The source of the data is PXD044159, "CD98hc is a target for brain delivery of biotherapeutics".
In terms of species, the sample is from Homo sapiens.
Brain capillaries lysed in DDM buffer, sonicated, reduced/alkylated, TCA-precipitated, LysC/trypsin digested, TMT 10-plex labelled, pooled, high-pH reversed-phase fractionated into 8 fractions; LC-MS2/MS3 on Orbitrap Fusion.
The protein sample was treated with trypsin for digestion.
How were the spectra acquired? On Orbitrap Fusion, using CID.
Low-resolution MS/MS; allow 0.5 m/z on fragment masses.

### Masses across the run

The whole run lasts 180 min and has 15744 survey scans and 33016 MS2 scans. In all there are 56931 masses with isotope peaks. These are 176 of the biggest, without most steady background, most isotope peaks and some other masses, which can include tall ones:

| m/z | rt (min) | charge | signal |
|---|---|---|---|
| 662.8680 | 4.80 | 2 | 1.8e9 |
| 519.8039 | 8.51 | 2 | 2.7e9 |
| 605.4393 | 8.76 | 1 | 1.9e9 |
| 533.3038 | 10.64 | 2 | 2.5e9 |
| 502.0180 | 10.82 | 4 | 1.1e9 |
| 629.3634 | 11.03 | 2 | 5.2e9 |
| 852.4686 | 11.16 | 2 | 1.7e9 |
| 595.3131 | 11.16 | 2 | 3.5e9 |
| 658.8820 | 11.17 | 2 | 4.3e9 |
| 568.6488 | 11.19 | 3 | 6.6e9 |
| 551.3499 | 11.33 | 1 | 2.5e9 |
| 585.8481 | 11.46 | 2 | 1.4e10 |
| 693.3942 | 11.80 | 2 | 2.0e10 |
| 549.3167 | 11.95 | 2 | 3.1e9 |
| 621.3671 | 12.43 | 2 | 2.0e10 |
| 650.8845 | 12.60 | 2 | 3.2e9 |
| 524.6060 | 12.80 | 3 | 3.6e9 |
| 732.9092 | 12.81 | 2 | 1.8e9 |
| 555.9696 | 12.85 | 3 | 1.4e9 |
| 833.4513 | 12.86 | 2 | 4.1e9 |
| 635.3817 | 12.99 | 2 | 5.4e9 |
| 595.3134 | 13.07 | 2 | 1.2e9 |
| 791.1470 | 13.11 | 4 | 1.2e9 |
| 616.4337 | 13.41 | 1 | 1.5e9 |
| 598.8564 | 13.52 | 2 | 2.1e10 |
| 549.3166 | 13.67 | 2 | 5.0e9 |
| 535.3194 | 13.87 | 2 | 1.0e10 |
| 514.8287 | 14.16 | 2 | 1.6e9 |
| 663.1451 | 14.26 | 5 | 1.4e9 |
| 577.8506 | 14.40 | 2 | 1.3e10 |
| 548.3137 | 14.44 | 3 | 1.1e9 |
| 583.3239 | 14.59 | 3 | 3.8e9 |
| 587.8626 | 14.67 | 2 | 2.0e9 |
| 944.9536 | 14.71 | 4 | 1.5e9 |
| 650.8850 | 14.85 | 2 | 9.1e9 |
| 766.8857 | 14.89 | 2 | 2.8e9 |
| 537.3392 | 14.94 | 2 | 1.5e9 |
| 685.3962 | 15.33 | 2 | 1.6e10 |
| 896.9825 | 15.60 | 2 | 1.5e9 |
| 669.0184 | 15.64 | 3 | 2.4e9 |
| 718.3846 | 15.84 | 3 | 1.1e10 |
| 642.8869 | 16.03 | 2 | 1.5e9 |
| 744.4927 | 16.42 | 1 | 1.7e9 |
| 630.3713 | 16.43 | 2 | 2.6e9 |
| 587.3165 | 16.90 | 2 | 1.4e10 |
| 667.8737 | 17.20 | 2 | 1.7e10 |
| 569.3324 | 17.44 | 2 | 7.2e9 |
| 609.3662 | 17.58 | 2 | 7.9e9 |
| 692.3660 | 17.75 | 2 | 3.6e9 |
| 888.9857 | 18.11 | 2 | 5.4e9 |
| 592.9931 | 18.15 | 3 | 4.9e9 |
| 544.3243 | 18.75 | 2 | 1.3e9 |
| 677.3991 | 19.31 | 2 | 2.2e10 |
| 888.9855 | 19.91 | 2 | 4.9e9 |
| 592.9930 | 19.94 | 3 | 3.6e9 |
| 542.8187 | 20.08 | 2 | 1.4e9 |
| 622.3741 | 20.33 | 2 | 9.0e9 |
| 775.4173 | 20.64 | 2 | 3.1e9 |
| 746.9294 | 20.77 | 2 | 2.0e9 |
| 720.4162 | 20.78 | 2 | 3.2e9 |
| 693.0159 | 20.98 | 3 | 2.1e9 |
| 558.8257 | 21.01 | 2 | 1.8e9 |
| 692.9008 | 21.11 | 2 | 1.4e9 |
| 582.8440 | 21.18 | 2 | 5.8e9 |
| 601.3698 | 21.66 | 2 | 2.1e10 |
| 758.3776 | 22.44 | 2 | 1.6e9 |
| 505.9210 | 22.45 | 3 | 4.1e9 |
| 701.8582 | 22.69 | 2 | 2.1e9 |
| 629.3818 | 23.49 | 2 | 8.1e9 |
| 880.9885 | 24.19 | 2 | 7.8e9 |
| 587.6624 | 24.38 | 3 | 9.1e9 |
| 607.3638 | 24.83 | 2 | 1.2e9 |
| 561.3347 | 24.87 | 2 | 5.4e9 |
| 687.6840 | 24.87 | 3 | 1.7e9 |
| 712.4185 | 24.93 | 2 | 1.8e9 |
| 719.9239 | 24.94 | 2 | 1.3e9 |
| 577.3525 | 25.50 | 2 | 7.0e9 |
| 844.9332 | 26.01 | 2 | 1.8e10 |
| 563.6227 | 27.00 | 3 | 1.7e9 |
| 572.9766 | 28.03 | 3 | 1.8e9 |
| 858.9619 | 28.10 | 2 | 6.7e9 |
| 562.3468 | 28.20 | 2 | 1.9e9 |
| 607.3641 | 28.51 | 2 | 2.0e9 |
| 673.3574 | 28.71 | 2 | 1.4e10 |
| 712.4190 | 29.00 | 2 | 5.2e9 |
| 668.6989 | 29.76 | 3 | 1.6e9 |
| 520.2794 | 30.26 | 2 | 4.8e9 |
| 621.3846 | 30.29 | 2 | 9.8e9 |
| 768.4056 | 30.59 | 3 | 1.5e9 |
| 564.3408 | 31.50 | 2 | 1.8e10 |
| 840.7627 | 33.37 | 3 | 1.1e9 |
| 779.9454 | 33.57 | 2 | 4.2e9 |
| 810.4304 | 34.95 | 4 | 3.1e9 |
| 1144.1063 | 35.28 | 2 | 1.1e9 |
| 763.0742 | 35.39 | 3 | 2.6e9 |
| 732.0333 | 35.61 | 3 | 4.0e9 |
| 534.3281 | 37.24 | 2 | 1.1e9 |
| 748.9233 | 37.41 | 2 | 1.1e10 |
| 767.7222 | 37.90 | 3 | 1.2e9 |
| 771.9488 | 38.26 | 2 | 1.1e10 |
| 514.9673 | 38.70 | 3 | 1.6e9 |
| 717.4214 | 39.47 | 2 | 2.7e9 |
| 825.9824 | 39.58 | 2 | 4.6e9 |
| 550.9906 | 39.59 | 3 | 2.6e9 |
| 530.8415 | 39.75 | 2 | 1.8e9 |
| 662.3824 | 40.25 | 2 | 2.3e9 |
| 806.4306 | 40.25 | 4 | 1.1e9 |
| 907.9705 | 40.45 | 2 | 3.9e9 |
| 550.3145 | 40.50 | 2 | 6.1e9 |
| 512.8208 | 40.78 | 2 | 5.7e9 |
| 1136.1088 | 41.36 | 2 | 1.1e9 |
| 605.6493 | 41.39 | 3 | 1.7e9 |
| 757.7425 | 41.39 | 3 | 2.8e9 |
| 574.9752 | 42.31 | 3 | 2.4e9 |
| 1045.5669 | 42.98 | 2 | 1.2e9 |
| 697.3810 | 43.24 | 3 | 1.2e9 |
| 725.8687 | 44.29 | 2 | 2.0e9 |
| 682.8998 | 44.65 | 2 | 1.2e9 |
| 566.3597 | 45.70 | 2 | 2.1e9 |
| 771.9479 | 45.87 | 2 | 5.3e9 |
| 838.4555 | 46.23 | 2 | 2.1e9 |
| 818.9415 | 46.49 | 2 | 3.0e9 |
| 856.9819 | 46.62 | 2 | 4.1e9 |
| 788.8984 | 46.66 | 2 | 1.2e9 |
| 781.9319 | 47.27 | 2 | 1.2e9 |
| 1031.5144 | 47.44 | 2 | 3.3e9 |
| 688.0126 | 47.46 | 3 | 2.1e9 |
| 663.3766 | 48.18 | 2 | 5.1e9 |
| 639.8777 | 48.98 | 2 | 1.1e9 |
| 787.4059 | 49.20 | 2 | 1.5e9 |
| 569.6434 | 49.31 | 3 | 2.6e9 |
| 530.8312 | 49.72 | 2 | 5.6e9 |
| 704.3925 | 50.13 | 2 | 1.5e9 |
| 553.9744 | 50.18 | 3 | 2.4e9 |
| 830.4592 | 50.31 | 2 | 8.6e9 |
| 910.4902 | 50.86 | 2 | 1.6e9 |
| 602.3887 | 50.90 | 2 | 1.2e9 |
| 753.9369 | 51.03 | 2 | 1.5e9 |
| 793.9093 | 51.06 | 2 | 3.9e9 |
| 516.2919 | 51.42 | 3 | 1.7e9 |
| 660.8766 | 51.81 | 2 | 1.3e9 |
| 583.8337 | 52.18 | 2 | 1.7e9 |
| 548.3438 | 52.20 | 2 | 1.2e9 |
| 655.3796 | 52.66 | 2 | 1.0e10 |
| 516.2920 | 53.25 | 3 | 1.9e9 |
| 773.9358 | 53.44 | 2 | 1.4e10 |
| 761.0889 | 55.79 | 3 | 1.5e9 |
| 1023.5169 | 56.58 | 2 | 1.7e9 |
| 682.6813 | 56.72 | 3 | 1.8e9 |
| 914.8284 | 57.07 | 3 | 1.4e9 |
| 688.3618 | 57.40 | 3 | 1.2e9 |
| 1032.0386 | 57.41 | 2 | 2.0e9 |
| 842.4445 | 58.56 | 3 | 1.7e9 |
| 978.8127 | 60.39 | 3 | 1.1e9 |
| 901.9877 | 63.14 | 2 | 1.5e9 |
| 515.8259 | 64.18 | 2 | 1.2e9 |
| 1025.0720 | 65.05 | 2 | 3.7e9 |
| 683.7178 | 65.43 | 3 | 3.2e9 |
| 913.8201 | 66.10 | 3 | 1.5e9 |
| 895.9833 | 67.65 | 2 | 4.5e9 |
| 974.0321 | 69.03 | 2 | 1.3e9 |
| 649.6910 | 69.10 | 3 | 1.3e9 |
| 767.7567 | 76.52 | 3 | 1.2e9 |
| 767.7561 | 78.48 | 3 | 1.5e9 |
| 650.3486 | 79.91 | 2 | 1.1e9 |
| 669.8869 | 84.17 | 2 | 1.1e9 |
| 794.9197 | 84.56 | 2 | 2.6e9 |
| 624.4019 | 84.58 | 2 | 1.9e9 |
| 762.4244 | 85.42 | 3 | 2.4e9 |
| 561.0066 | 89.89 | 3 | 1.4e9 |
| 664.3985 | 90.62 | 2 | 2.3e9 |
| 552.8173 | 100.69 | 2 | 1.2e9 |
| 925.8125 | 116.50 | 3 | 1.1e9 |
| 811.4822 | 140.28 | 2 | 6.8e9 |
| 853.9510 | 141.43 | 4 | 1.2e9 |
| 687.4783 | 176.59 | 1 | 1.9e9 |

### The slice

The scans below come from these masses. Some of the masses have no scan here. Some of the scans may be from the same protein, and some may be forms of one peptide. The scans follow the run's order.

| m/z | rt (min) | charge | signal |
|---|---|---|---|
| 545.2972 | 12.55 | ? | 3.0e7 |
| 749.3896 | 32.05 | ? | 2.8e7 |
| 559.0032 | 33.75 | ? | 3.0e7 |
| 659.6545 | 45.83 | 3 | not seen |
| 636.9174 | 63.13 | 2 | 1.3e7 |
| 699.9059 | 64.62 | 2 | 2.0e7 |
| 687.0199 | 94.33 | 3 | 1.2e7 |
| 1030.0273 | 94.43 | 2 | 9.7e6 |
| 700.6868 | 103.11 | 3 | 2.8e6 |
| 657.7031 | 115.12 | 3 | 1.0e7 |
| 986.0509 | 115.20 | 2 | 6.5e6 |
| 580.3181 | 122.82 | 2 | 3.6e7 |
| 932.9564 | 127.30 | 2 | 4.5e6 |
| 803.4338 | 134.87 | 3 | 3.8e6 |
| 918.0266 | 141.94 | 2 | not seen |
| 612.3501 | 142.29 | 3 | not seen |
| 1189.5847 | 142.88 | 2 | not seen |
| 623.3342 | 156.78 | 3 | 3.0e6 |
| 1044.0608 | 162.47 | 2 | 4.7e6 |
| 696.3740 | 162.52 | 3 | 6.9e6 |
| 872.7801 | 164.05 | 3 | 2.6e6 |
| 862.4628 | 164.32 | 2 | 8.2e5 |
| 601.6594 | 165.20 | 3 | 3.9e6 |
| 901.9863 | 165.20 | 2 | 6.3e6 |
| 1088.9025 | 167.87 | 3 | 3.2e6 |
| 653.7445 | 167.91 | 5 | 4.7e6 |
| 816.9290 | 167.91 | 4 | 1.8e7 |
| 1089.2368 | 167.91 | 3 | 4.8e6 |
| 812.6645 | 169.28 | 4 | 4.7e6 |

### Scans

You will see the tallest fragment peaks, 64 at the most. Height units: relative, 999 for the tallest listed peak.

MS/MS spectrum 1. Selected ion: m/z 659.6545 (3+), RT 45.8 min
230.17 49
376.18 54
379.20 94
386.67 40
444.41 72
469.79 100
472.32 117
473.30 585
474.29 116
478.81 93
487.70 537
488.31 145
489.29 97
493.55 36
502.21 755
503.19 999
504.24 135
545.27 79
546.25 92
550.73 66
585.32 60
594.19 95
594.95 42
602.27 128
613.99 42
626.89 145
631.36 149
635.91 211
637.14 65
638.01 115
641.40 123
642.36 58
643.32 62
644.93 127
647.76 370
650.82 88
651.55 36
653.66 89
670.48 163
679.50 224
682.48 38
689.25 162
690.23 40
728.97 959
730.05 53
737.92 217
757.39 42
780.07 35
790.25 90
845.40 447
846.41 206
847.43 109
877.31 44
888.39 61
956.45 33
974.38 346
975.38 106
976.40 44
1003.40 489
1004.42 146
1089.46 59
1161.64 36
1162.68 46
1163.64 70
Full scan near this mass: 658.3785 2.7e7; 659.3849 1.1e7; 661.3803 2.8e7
Peptide call: (tmt)-HIYNMDPSTSVPC(cam)AR
Estimated confidence: near certain
Not ruled out: none in contention
From: Laminin subunit alpha-4 (LAMA4, Q16363)
Interpreted peaks: {"379.20": "b4^2", "386.67": "y7-H2O^2", "478.81": "y9-H2O^2", "487.70": "y9^2", "502.21": "b6^2", "503.19": "y4", "504.24": "y4+i", "545.27": "y10^2", "550.73": "b7^2", "594.19": "b8^2", "602.27": "y5", "635.91": "b9-H2O^2", "643.32": "b3", "644.93": "b9^2", "653.66": "prec-H2O^3", "679.50": "b10-H2O^2", "689.25": "y6", "690.23": "y6+i", "728.97": "b11-H2O^2", "737.92": "b11^2", "757.39": "b4", "790.25": "y7", "877.31": "y8", "888.39": "b5", "956.45": "y9-H2O", "974.38": "y9", "975.38": "y9+i", "1003.40": "b6", "1004.42": "b6+i", "1089.46": "y10"}

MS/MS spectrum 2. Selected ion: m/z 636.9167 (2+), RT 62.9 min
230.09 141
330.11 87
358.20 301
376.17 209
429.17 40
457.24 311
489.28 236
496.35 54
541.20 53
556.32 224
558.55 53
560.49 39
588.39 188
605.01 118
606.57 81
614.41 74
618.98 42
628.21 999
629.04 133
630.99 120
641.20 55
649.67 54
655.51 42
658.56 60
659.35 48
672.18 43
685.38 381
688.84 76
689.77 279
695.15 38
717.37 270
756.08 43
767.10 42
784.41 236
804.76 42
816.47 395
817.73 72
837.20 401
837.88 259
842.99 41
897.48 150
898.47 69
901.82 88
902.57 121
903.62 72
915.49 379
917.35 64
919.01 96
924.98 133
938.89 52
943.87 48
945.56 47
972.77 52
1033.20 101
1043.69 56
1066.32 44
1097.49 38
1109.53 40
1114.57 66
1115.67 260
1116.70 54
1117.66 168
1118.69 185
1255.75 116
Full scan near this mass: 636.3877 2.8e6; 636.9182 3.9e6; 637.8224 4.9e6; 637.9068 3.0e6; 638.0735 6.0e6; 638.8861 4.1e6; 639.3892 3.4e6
Peptide call: (tmt)-QVVEVLK(tmt)
Estimated confidence: near certain
Not ruled out: none in contention
From: Membrane-associated guanylate kinase, WW and PDZ domain-containing protein 3 (MAGI3, Q5TCQ9)
Interpreted peaks: {"330.11": "a1", "358.20": "b1", "376.17": "y1", "429.17": "a2", "457.24": "b2", "489.28": "y2", "556.32": "b3", "588.39": "y3", "628.21": "prec-H2O^2", "685.38": "b4", "717.37": "y4", "784.41": "b5", "816.47": "y5", "897.48": "b6", "915.49": "y6"}

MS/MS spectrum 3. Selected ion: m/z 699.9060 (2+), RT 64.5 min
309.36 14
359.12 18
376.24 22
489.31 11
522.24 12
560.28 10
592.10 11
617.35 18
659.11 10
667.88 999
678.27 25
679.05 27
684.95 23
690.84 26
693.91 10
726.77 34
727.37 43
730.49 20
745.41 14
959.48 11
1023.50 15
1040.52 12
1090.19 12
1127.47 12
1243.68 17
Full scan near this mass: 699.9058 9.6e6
Peptide call: (tmt)-EYM(ox)GLAIK(tmt)
Estimated confidence: very likely
Not ruled out: none in contention
From: Laminin subunit alpha-4 (LAMA4, Q16363)
Interpreted peaks: {"376.24": "y1", "489.31": "y2", "522.24": "b2", "690.84": "prec-H2O^2"}

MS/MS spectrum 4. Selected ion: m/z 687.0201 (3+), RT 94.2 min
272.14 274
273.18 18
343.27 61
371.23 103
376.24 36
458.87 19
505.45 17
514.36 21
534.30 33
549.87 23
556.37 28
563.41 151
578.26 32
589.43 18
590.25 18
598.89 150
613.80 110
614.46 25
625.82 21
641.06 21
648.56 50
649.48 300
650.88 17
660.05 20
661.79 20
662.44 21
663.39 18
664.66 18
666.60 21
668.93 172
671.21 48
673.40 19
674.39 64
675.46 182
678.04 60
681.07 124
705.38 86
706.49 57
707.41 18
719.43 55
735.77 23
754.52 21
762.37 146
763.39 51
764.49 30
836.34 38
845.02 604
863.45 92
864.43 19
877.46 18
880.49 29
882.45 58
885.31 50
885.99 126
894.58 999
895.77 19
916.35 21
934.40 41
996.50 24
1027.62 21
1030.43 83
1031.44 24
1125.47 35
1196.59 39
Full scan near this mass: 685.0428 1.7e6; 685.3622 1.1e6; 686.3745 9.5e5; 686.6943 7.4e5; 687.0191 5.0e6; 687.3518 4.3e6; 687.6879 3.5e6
Peptide call: (tmt)-INVYYNEATGGNYVPR
Estimated confidence: near certain
Not ruled out: none in contention
From: Tubulin beta-4A chain (TUBB4A, P04350)
Interpreted peaks: {"272.14": "y2", "343.27": "b1", "371.23": "y3", "534.30": "y4", "556.37": "b3", "563.41": "b7^2", "598.89": "b8^2", "649.48": "b9^2", "668.93": "b10-H2O^2", "678.04": "b10^2", "681.07": "prec-H2O^3", "705.38": "y6", "719.43": "b4", "754.52": "b12-H2O^2", "762.37": "y7", "845.02": "b13^2", "863.45": "y8", "882.45": "b5", "894.58": "b14^2", "934.40": "y9", "996.50": "b6", "1125.47": "b7", "1196.59": "b8"}

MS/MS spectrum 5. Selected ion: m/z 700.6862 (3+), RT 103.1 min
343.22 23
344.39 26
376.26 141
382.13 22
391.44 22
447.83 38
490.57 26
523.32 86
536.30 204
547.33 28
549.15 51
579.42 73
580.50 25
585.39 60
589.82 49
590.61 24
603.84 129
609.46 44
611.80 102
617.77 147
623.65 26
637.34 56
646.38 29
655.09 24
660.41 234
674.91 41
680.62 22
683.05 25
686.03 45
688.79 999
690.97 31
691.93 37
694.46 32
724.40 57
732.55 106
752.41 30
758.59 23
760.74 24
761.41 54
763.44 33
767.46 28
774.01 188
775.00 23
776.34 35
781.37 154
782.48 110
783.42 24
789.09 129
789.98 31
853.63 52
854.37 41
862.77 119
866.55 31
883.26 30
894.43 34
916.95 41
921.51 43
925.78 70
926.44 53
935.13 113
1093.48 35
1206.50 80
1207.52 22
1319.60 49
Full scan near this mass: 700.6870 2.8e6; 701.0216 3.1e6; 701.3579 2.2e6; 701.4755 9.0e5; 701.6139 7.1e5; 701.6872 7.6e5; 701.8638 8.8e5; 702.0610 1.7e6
Peptide call: C(cam)APGYYGNPLLIGSTC(cam)K(tmt)
Estimated confidence: near certain
Not ruled out: none in contention
From: Laminin subunit alpha-4 (LAMA4, Q16363)
Interpreted peaks: {"376.26": "y1", "536.30": "y2", "547.33": "b10^2", "549.15": "b5", "603.84": "b11^2", "609.46": "y9^2", "637.34": "y3", "660.41": "b12^2", "688.79": "b13^2", "724.40": "y4", "732.55": "b14^2", "763.44": "y5-H2O", "774.01": "b15-H2O^2", "776.34": "y12^2", "781.37": "y5", "862.77": "b16^2", "883.26": "b8", "894.43": "y6", "935.13": "y15^2", "1093.48": "b10", "1206.50": "b11", "1207.52": "b11+i", "1319.60": "b12"}

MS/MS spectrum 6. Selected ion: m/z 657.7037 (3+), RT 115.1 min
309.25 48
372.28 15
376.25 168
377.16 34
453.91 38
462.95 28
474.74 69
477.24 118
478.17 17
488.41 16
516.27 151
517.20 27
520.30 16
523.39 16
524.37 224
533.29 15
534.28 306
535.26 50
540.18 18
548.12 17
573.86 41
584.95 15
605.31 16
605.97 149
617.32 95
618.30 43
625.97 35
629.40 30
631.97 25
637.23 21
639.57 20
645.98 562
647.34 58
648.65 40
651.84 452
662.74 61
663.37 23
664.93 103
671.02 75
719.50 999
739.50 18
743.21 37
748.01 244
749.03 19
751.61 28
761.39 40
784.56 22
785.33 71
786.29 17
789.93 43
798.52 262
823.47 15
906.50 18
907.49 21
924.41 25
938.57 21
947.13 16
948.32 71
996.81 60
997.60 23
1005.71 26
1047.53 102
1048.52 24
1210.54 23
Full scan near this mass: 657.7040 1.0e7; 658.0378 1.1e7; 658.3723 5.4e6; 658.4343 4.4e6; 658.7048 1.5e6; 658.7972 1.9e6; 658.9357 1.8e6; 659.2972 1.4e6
Peptide call: (tmt)-NDNLVYVYNLGTK(tmt)
Estimated confidence: near certain
Not ruled out: none in contention
From: Laminin subunit alpha-4 (LAMA4, Q16363)
Interpreted peaks: {"376.25": "y1", "377.16": "y1+i", "462.95": "y6^2", "474.74": "b6^2", "477.24": "y2", "478.17": "y2+i", "516.27": "y3-H2O", "524.37": "b7^2", "534.28": "y3", "535.26": "y3+i", "605.97": "b8^2", "629.40": "y4-H2O", "647.34": "y4", "651.84": "prec-H2O^3", "662.74": "b9^2", "719.50": "b10^2", "748.01": "b11^2 or y11-H2O^2", "761.39": "y5", "785.33": "b5", "786.29": "b5+i", "798.52": "b12^2", "924.41": "y6", "948.32": "b6", "1047.53": "b7", "1048.52": "b7+i", "1210.54": "b8"}

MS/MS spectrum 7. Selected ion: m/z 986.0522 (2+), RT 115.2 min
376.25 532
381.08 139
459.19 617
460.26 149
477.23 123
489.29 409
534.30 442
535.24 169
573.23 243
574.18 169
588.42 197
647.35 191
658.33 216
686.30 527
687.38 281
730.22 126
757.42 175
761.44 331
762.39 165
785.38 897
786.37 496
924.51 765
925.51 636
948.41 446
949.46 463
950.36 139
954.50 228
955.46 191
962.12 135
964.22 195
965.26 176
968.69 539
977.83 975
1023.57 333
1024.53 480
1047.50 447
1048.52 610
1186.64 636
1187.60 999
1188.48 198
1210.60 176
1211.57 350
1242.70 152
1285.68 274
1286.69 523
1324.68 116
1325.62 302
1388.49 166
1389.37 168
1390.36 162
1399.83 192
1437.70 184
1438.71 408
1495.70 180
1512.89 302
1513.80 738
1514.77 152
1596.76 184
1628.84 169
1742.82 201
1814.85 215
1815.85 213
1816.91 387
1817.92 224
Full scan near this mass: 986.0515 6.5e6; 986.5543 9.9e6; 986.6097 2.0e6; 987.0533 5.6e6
The same neutral mass as scan 6, in a different charge state and at about the same time. Recurring here: scan 6's b7, b8, y1, y2, y3, y4, y5 and y6.
Peptide call: (tmt)-NDNLVYVYNLGTK(tmt)
Estimated confidence: near certain
Not ruled out: none in contention
From: Laminin subunit alpha-4 (LAMA4, Q16363)
Interpreted peaks: {"376.25": "y1", "459.19": "b2", "477.23": "y2", "534.30": "y3", "535.24": "y3+i", "573.23": "b3", "647.35": "y4", "658.33": "a4", "686.30": "b4", "687.38": "b4+i", "757.42": "a5", "761.44": "y5", "762.39": "y5+i", "785.38": "b5", "786.37": "b5+i", "924.51": "y6", "948.41": "b6", "977.83": "prec-NH3^2", "1023.57": "y7", "1047.50": "b7", "1186.64": "y8", "1210.60": "b8", "1285.68": "y9", "1324.68": "b9", "1437.70": "b10", "1495.70": "y11-NH3", "1512.89": "y11"}

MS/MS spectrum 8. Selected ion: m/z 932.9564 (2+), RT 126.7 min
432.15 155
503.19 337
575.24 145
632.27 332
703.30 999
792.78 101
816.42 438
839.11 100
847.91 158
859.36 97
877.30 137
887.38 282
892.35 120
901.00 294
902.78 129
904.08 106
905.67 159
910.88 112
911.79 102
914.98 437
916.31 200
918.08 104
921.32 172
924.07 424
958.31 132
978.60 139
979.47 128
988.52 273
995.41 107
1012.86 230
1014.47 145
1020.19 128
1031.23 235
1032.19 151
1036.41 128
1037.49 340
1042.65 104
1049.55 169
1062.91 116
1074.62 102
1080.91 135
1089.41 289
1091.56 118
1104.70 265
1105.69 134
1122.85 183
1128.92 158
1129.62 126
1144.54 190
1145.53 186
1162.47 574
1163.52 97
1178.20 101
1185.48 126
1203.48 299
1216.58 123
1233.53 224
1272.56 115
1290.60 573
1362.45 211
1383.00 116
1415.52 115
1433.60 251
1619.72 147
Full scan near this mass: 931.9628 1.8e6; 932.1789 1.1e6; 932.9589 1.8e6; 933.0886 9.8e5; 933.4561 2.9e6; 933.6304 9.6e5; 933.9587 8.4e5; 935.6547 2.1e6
Peptide call: no reliable match

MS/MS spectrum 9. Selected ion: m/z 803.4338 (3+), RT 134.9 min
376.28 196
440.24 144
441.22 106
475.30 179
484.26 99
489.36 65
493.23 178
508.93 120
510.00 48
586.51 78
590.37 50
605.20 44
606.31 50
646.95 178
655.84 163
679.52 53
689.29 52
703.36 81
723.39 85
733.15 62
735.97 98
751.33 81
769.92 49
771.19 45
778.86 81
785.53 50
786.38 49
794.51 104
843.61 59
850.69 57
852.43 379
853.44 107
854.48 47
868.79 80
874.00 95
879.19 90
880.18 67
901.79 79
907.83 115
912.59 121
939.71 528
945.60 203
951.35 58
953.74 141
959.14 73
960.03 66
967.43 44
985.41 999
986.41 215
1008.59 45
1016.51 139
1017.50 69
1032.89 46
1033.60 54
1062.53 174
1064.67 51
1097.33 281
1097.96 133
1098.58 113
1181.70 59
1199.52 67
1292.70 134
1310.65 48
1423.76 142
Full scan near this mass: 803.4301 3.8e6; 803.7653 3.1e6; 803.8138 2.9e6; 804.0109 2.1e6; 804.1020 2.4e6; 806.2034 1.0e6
Peptide call: (tmt)-PLPGEEPLFTIPHTQEAFR
Estimated confidence: near certain
Not ruled out: none in contention
From: Tyrosine-protein kinase BAZ1B (BAZ1B, Q9UIG0)
Interpreted peaks: {"376.28": "y6^2", "440.24": "b2", "493.23": "y8^2", "646.95": "b10-H2O^2", "655.84": "b10^2", "703.36": "b11-H2O^2", "723.39": "b5", "751.33": "y6", "769.92": "y13-H2O^2", "778.86": "y13^2", "843.61": "y14^2", "852.43": "b6", "853.44": "b6+i", "907.83": "y15^2", "967.43": "y8-H2O", "985.41": "y8", "986.41": "y8+i", "1008.59": "b16^2", "1062.53": "b8", "1098.58": "y9", "1199.52": "y10", "1292.70": "b10-H2O", "1310.65": "b10", "1423.76": "b11"}

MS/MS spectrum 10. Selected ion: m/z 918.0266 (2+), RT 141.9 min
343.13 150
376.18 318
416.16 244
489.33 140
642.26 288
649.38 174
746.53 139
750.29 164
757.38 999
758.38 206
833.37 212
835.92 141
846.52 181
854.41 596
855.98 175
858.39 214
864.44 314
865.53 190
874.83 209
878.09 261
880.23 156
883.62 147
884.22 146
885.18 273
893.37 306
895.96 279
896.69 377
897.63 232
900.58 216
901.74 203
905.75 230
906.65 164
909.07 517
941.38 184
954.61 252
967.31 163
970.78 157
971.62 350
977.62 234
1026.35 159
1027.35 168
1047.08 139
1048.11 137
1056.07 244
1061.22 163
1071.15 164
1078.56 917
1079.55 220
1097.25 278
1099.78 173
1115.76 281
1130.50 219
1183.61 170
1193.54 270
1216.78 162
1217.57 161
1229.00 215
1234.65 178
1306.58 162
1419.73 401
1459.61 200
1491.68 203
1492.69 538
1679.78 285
Peptide call: (tmt)-ADLLDTINTC(cam)IK(tmt)
Estimated confidence: very likely
Not ruled out: none in contention
From: High affinity cAMP-specific and IBMX-insensitive 3',5'-cyclic phosphodiesterase 8B (PDE8B, O95263)
Interpreted peaks: {"376.18": "y1", "416.16": "b2", "489.33": "y2", "642.26": "b4", "649.38": "y3", "750.29": "y4", "757.38": "b5", "758.38": "b5+i", "858.39": "b6", "864.44": "y5", "865.53": "y5+i", "909.07": "prec-H2O^2", "971.62": "b7", "977.62": "y6", "1078.56": "y7", "1079.55": "y7+i", "1193.54": "y8", "1306.58": "y9", "1419.73": "y10", "1459.61": "b11"}

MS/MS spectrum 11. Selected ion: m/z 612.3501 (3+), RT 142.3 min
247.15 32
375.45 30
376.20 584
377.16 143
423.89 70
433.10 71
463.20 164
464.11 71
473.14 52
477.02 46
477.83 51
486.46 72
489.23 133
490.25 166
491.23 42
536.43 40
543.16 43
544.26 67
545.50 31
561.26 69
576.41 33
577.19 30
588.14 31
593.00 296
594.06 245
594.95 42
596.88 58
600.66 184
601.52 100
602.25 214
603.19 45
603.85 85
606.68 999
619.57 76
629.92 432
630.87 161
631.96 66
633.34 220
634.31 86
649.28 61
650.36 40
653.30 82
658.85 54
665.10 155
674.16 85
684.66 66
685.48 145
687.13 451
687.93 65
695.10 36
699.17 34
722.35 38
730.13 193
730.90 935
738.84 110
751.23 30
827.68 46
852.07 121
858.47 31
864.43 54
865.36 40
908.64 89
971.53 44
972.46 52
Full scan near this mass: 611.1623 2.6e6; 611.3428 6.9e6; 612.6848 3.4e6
Same neutral mass as scan 10, at another charge and at about the same time. Shared peaks include scan 10's b6, b7, y1, y3 and y5.
Peptide call: (tmt)-ADLLDTINTC(cam)IK(tmt)
Estimated confidence: near certain
Not ruled out: none in contention
From: High affinity cAMP-specific and IBMX-insensitive 3',5'-cyclic phosphodiesterase 8B (PDE8B, O95263)
Interpreted peaks: {"376.20": "y1", "377.16": "y1+i", "486.46": "b7^2", "489.23": "y2 or y6^2", "606.68": "prec-H2O^3", "649.28": "y3", "665.10": "b10-H2O^2", "674.16": "b10^2", "858.47": "b6", "864.43": "y5", "971.53": "b7"}

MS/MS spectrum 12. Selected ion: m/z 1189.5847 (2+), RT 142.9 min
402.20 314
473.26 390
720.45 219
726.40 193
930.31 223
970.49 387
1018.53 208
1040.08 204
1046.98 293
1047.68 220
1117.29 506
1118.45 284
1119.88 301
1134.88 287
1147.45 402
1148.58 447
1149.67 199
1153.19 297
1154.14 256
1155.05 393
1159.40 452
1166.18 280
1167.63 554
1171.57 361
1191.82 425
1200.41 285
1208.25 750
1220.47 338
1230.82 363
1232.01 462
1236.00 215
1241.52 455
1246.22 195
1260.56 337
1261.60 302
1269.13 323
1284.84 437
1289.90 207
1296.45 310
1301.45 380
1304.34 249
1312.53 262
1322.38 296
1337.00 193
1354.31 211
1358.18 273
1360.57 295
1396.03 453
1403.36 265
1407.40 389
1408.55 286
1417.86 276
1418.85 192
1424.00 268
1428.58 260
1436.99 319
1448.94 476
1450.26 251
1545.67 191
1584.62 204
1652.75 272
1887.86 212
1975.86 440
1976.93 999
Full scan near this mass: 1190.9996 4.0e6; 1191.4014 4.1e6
Peptide call: unknown

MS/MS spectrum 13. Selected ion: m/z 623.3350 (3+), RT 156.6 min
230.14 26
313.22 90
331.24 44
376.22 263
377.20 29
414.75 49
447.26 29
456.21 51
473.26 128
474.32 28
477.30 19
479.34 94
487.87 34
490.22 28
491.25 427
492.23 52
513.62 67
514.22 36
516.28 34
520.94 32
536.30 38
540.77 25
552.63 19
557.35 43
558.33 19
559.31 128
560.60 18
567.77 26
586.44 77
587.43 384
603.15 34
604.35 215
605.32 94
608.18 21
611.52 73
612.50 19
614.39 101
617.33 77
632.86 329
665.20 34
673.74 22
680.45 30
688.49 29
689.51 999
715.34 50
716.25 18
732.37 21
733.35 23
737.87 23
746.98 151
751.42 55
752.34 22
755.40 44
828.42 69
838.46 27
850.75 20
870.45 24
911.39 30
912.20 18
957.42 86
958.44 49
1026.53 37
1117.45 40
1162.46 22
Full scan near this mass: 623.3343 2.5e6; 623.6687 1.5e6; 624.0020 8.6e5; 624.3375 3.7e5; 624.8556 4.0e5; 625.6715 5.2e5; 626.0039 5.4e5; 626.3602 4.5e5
Peptide call: (tmt)-TPESALEC(cam)FLDK(tmt)
Estimated confidence: near certain
Not ruled out: none in contention
From: High affinity cAMP-specific and IBMX-insensitive 3',5'-cyclic phosphodiesterase 8B (PDE8B, O95263)
Interpreted peaks: {"331.24": "b1", "376.22": "y1", "377.20": "y1+i", "414.75": "b6^2", "456.21": "y5^2", "473.26": "y2-H2O", "479.34": "b7^2", "491.25": "y2", "492.23": "y2+i", "520.94": "y6^2", "557.35": "b3", "558.33": "b3+i", "559.31": "b8^2", "586.44": "y3-H2O", "604.35": "y3", "605.32": "y3+i", "632.86": "b9^2", "689.51": "b10^2", "715.34": "b5", "716.25": "b5+i", "746.98": "b11^2", "751.42": "y4", "752.34": "y4+i", "828.42": "b6", "911.39": "y5", "912.20": "y5+i", "957.42": "b7", "958.44": "b7+i", "1117.45": "b8"}

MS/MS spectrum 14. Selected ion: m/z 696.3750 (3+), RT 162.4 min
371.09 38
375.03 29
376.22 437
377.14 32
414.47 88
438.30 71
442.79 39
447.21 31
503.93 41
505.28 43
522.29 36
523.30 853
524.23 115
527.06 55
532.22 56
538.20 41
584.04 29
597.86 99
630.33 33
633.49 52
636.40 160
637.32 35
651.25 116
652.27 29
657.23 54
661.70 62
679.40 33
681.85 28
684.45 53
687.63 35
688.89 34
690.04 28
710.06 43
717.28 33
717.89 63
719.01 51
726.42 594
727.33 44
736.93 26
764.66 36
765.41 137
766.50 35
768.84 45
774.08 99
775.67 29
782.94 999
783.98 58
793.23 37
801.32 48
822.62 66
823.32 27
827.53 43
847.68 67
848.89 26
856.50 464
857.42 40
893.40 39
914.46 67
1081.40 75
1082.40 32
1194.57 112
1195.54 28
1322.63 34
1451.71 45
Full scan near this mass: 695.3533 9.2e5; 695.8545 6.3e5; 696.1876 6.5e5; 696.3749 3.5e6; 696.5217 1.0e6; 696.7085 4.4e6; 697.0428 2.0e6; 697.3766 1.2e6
Peptide call: M(ox)AATFIGNSTAIQELFK(tmt)
Estimated confidence: near certain
Not ruled out: none in contention
From: Tubulin beta-4A chain (TUBB4A, P04350)
Interpreted peaks: {"376.22": "y1", "377.14": "y1+i", "505.28": "y2-H2O", "523.30": "y2", "524.23": "y2+i", "532.22": "b11-H2O^2", "538.20": "b5", "597.86": "b12^2", "633.49": "y9^2", "636.40": "y3", "637.32": "y3+i", "651.25": "b6", "652.27": "b6+i", "726.42": "b14^2", "765.41": "y4", "766.50": "y4+i", "774.08": "b15-H2O^2", "782.94": "b15^2", "856.50": "b16^2", "893.40": "y5", "1081.40": "b11", "1082.40": "b11+i", "1194.57": "b12", "1195.54": "b12+i", "1322.63": "b13", "1451.71": "b14"}

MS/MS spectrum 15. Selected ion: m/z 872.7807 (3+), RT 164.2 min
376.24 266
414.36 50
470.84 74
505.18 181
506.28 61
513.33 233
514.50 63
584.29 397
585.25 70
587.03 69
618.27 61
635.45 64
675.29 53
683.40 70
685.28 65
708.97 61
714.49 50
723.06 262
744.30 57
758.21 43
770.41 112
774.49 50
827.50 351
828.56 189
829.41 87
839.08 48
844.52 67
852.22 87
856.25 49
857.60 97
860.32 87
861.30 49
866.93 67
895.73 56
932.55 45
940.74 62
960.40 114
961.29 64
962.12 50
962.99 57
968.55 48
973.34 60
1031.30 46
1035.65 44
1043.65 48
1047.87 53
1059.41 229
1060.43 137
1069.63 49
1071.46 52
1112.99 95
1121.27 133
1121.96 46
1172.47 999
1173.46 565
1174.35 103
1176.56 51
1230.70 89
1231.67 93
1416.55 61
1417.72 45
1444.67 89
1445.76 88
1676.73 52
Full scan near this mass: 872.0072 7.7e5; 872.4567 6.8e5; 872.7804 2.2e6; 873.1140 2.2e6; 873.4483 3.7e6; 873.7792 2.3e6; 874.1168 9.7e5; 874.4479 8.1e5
Peptide call: (tmt)-YYEC(cam)DVLPFMEIGSVAHK(tmt)
Estimated confidence: near certain
Not ruled out: none in contention
From: Protein wntless homolog (WLS, Q5T9L3)
Interpreted peaks: {"376.24": "y1", "414.36": "y6^2", "470.84": "y7^2", "513.33": "y2", "514.50": "y2+i", "584.29": "y3", "585.25": "y3+i", "683.40": "y4", "685.28": "b3", "708.97": "b9^2", "723.06": "y11^2", "770.41": "y5", "774.49": "b10^2", "827.50": "y6", "828.56": "y6+i", "839.08": "b11^2", "960.40": "b5", "961.29": "b5+i", "1043.65": "b16-H2O^2", "1059.41": "b6", "1060.43": "b6+i", "1069.63": "y8", "1112.99": "y17^2", "1121.27": "b17^2", "1172.47": "b7", "1173.46": "b7+i", "1416.55": "b9", "1417.72": "b9+i", "1444.67": "y11", "1445.76": "y11+i", "1676.73": "b11"}

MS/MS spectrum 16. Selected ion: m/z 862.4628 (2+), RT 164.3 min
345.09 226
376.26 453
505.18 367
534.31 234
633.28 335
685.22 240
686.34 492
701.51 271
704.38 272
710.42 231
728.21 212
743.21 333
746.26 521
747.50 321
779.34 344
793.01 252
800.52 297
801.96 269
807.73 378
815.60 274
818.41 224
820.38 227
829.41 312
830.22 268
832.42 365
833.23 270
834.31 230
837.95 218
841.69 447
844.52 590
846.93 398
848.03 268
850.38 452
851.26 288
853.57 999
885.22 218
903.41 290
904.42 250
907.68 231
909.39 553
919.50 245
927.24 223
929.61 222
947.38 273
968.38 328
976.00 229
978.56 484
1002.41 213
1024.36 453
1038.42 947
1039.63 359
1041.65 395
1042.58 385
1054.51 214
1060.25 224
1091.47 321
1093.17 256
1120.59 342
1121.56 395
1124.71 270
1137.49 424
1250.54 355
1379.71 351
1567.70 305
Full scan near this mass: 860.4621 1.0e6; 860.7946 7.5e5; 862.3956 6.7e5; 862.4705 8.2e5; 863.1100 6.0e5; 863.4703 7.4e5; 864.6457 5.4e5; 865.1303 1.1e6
Peptide call: unknown

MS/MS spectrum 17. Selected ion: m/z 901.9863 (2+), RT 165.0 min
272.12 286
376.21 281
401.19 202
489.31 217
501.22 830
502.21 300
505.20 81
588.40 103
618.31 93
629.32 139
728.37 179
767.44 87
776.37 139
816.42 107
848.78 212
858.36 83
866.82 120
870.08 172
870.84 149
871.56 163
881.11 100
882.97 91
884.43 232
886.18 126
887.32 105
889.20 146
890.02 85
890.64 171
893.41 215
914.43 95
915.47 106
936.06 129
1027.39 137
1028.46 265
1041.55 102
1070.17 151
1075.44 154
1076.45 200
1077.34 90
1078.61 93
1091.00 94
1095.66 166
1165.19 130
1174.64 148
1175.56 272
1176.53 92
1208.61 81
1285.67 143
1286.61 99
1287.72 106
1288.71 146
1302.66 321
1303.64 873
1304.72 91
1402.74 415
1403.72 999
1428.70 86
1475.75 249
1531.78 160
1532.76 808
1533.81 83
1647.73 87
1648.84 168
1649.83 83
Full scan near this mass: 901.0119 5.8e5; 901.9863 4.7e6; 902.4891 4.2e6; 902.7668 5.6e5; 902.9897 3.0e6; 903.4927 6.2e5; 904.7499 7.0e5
Peptide call: (tmt)-VGDQVWLFIDEPR
Estimated confidence: near certain
Not ruled out: none in contention
From: Alanine--tRNA ligase, cytoplasmic (AARS1, P49588)
Interpreted peaks: {"272.12": "y2", "401.19": "y3", "501.22": "b3", "502.21": "b3+i", "629.32": "y5 or b4", "728.37": "b5", "776.37": "y6", "914.43": "b6", "1075.44": "y8", "1174.64": "y9 or b8", "1285.67": "y10-NH3", "1286.61": "y10-NH3+i", "1287.72": "b9", "1302.66": "y10", "1402.74": "b10", "1531.78": "b11"}

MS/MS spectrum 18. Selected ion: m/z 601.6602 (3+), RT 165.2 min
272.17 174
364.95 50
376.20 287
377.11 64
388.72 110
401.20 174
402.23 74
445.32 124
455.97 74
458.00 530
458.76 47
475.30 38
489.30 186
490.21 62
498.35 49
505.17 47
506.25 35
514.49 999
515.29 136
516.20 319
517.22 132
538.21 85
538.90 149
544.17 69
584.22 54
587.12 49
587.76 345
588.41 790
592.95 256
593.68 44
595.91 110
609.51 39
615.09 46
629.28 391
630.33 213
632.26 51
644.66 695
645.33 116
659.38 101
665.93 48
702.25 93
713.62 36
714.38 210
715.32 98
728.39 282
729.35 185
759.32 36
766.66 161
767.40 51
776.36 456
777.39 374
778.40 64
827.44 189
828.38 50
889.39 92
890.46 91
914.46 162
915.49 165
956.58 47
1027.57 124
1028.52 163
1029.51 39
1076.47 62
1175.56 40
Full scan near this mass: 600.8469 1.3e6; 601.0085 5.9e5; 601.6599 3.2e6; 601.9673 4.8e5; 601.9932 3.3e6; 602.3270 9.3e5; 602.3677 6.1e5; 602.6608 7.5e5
Same neutral mass as scan 17, at another charge and at about the same time. Recurring here: scan 17's b5, b6, y2, y3 and y6.
Peptide call: (tmt)-VGDQVWLFIDEPR
Estimated confidence: near certain
Not ruled out: none in contention
From: Alanine--tRNA ligase, cytoplasmic (AARS1, P49588)
Interpreted peaks: {"272.17": "y2", "388.72": "y6^2", "401.20": "y3", "445.32": "y7^2", "458.00": "b6^2", "514.49": "b7^2", "516.20": "y4", "517.22": "y4+i", "538.21": "y8^2", "587.76": "y9^2 or b8^2", "595.91": "prec-H2O^3", "629.28": "y5 or b4", "644.66": "b9^2", "702.25": "b10^2", "728.39": "b5", "759.32": "y6-NH3", "766.66": "b11^2", "776.36": "y6", "889.39": "y7", "914.46": "b6", "1027.57": "b7"}

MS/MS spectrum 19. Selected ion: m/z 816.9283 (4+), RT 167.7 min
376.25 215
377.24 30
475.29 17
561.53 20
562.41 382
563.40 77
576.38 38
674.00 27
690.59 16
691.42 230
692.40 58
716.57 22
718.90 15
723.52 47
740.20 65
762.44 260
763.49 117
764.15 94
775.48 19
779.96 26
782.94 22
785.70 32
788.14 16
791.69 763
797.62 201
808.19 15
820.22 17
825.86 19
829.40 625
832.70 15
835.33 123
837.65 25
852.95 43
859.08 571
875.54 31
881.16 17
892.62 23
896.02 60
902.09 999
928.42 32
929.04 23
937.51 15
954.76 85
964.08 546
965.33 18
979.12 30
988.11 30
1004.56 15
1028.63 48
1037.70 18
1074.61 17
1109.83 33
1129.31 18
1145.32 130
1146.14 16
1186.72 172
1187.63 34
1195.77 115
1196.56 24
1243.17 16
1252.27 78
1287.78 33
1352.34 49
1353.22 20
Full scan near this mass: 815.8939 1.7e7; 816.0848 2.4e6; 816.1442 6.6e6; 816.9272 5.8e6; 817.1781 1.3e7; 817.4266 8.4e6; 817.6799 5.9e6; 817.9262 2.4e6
Peptide call: (tmt)-VDTVNHLADELINSGHSDAATIAEWK(tmt)
Estimated confidence: near certain
Not ruled out: none in contention
From: Spectrin beta chain, non-erythrocytic 1 (SPTBN1, Q01082)
Interpreted peaks: {"376.25": "y1", "377.24": "y1+i", "562.41": "y2", "563.40": "y2+i", "691.42": "y3", "692.40": "y3+i", "762.44": "y4", "763.49": "y4+i", "764.15": "b20^3", "797.62": "b21^3", "835.33": "b22^3", "875.54": "y5", "902.09": "b24^3", "964.08": "b25^3 or b16-H2O^2", "1109.83": "b19^2", "1145.32": "b20^2", "1186.72": "b21-H2O^2", "1195.77": "b21^2", "1252.27": "b22^2", "1287.78": "b23^2"}

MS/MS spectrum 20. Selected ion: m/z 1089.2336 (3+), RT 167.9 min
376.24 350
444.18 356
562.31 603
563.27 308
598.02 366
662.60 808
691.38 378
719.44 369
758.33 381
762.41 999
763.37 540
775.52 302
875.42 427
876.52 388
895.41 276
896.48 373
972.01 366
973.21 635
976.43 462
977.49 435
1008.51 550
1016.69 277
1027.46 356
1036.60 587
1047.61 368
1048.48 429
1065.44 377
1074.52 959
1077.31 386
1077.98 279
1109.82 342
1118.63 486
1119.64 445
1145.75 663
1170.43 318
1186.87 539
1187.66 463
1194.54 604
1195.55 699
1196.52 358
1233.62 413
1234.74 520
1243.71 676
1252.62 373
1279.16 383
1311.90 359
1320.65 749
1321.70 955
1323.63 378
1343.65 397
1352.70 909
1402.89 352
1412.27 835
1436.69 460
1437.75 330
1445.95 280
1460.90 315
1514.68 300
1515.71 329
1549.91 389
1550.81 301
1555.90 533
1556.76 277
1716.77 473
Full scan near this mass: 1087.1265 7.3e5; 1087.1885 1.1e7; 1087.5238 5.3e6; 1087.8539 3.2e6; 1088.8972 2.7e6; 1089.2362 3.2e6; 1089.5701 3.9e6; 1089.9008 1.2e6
Peptide call: (tmt)-VDTVNHLADELIN(deam)SGHSDAATIAEWK(tmt)
Estimated confidence: toss-up
Not ruled out: none in contention
From: Spectrin beta chain, non-erythrocytic 1 (SPTBN1, Q01082), if the peptide is right
Interpreted peaks: {"376.24": "y1", "444.18": "b2", "562.31": "y2", "598.02": "b9^2", "691.38": "y3", "758.33": "b5", "762.41": "y4", "763.37": "y4+i", "775.52": "b12^2", "875.42": "y5", "895.41": "b6", "972.01": "y16^2", "976.43": "y6", "1008.51": "b7", "1016.69": "b17^2", "1036.60": "y17^2", "1047.61": "y7", "1074.52": "b18^2", "1118.63": "y8", "1145.75": "b20^2", "1194.54": "b9", "1233.62": "y9", "1252.62": "b22^2", "1311.90": "y22^2", "1320.65": "y10", "1323.63": "b10", "1352.70": "b24^2", "1436.69": "b11", "1437.75": "b11+i", "1445.95": "b25^2", "1514.68": "y12", "1515.71": "y12+i", "1549.91": "b12", "1550.81": "b12+i", "1716.77": "y14"}

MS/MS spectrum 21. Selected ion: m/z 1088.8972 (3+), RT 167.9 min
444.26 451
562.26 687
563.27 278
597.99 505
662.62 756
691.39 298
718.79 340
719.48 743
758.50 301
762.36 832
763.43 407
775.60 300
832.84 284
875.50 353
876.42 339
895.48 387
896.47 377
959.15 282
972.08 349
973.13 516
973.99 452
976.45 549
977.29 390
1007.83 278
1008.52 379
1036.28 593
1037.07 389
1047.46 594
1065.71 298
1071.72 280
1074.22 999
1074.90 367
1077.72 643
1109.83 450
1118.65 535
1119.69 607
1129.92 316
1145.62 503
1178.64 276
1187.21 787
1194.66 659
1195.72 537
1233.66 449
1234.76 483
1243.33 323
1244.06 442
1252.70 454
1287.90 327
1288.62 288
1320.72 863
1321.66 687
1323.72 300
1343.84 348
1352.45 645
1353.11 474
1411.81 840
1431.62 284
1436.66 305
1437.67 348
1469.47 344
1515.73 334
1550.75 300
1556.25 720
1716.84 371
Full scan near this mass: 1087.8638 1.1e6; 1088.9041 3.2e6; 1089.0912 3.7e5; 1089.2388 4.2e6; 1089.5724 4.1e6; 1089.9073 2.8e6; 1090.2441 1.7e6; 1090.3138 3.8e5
The same neutral mass as scan 19, at another charge and at about the same time. Recurring here: that scan's b19^2, b23^2, y2, y3, y4 and y5.
Peptide call: (tmt)-VDTVNHLADELINSGHSDAATIAEWK(tmt)
Estimated confidence: near certain
Not ruled out: none in contention
From: Spectrin beta chain, non-erythrocytic 1 (SPTBN1, Q01082)
Interpreted peaks: {"444.26": "b2", "562.26": "y2", "563.27": "y2+i", "597.99": "b9^2", "691.39": "y3", "718.79": "b11^2", "758.50": "b5", "762.36": "y4", "763.43": "y4+i", "775.60": "b12^2", "832.84": "b13^2", "875.50": "y5", "895.48": "b6", "973.13": "b16^2", "976.45": "y6", "977.29": "y6+i", "1007.83": "b17-H2O^2 or b17-NH3^2", "1008.52": "b7", "1036.28": "y17^2", "1047.46": "y7", "1074.22": "b18^2", "1109.83": "b19^2", "1118.65": "y8", "1194.66": "b9", "1233.66": "y9", "1287.90": "b23^2", "1320.72": "y10", "1321.66": "y10+i", "1323.72": "b10", "1352.45": "b24^2", "1436.66": "b11"}

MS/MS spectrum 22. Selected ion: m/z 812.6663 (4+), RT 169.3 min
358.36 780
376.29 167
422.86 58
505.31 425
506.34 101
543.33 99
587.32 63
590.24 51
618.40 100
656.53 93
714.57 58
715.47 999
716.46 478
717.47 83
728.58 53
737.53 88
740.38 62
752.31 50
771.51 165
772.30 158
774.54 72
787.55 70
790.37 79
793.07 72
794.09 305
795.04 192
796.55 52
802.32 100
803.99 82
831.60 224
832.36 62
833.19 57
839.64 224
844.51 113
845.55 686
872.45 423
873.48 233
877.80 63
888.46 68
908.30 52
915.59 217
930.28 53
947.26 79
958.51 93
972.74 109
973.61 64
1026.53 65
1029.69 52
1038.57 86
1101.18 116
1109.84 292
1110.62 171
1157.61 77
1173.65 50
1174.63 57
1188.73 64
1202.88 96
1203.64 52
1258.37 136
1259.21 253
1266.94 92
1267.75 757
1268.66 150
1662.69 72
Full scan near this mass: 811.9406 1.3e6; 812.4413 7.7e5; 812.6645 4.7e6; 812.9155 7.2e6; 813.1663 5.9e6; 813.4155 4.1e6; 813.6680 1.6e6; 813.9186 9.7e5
Peptide call: (tmt)-LTVIDTPGFGDQINNENC(cam)WEPIEK(tmt)
Estimated confidence: near certain
Not ruled out: none in contention
From: Neuronal-specific septin-3 (SEPTIN3, Q9UH03)
Interpreted peaks: {"358.36": "y4^2 or y1-H2O", "376.29": "y1", "422.86": "y5^2", "505.31": "y2", "506.34": "y2+i", "543.33": "b3", "618.40": "y3", "656.53": "b4", "715.47": "y4", "716.46": "y4+i", "728.58": "b12-H2O^2", "737.53": "b12^2", "771.51": "b5", "774.54": "y10^2", "794.09": "b13^2", "831.60": "y11^2", "844.51": "y5", "872.45": "b6", "873.48": "b6+i", "972.74": "b16^2", "1026.53": "b8", "1109.84": "b18^2", "1173.65": "b9", "1188.73": "y18^2", "1202.88": "b19^2", "1258.37": "b20-H2O^2", "1266.94": "b20^2"}

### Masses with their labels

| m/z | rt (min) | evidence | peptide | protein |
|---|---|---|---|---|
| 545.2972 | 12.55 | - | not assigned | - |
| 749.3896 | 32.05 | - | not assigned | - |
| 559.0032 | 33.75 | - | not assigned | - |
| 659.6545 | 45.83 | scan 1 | (tmt)-HIYNMDPSTSVPC(cam)AR | LAMA4 |
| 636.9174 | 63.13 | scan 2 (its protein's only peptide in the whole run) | (tmt)-QVVEVLK(tmt) | MAGI3 (rests on one peptide) |
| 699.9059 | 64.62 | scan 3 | (tmt)-EYM(ox)GLAIK(tmt) | LAMA4 |
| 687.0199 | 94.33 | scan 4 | (tmt)-INVYYNEATGGNYVPR | TUBB4A |
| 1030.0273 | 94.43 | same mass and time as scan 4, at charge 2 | (tmt)-INVYYNEATGGNYVPR | TUBB4A |
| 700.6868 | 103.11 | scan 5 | C(cam)APGYYGNPLLIGSTC(cam)K(tmt) | LAMA4 |
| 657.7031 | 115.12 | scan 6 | (tmt)-NDNLVYVYNLGTK(tmt) | LAMA4 |
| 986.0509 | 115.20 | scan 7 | (tmt)-NDNLVYVYNLGTK(tmt) | LAMA4 |
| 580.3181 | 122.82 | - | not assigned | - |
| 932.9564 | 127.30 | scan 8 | not assigned | - |
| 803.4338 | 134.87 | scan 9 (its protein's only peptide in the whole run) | (tmt)-PLPGEEPLFTIPHTQEAFR | BAZ1B (rests on one peptide) |
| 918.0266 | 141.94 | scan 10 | (tmt)-ADLLDTINTC(cam)IK(tmt) | PDE8B |
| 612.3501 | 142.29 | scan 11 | (tmt)-ADLLDTINTC(cam)IK(tmt) | PDE8B |
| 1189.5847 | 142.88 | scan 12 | not assigned | - |
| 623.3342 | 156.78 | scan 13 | (tmt)-TPESALEC(cam)FLDK(tmt) | PDE8B |
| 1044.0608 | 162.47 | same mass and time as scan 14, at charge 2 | M(ox)AATFIGNSTAIQELFK(tmt) | TUBB4A |
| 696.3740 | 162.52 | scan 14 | M(ox)AATFIGNSTAIQELFK(tmt) | TUBB4A |
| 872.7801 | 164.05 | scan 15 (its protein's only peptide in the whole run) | (tmt)-YYEC(cam)DVLPFMEIGSVAHK(tmt) | WLS (rests on one peptide) |
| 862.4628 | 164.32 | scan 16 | not assigned | - |
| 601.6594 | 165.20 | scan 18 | (tmt)-VGDQVWLFIDEPR | AARS1 |
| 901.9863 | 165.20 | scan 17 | (tmt)-VGDQVWLFIDEPR | AARS1 |
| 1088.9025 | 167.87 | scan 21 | (tmt)-VDTVNHLADELINSGHSDAATIAEWK(tmt) | SPTBN1 |
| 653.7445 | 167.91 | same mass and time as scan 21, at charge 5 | (tmt)-VDTVNHLADELINSGHSDAATIAEWK(tmt) | SPTBN1 |
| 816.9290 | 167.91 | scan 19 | (tmt)-VDTVNHLADELINSGHSDAATIAEWK(tmt) | SPTBN1 |
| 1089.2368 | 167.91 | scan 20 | (tmt)-VDTVNHLADELIN(deam)SGHSDAATIAEWK(tmt) (only a guess) | SPTBN1, if the peptide is right |
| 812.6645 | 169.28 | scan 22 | (tmt)-LTVIDTPGFGDQINNENC(cam)WEPIEK(tmt) | SEPTIN3 |

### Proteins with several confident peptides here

- Scans 1, 3, 5, 6 and 7: 4 peptides of Laminin subunit alpha-4 (LAMA4, Q16363). These scans cover residues 169-185, 893-913 and 1023-1037 of its 1823 residues.
- Scans 4 and 14: 2 peptides of Tubulin beta-4A chain (TUBB4A, P04350). These scans cover residues 47-62 and 363-379 of its 444 residues.
- Scans 10, 11 and 13: 2 peptides of High affinity cAMP-specific and IBMX-insensitive 3',5'-cyclic phosphodiesterase 8B (PDE8B, O95263). These scans cover residues 164-175 and 325-336 of its 885 residues.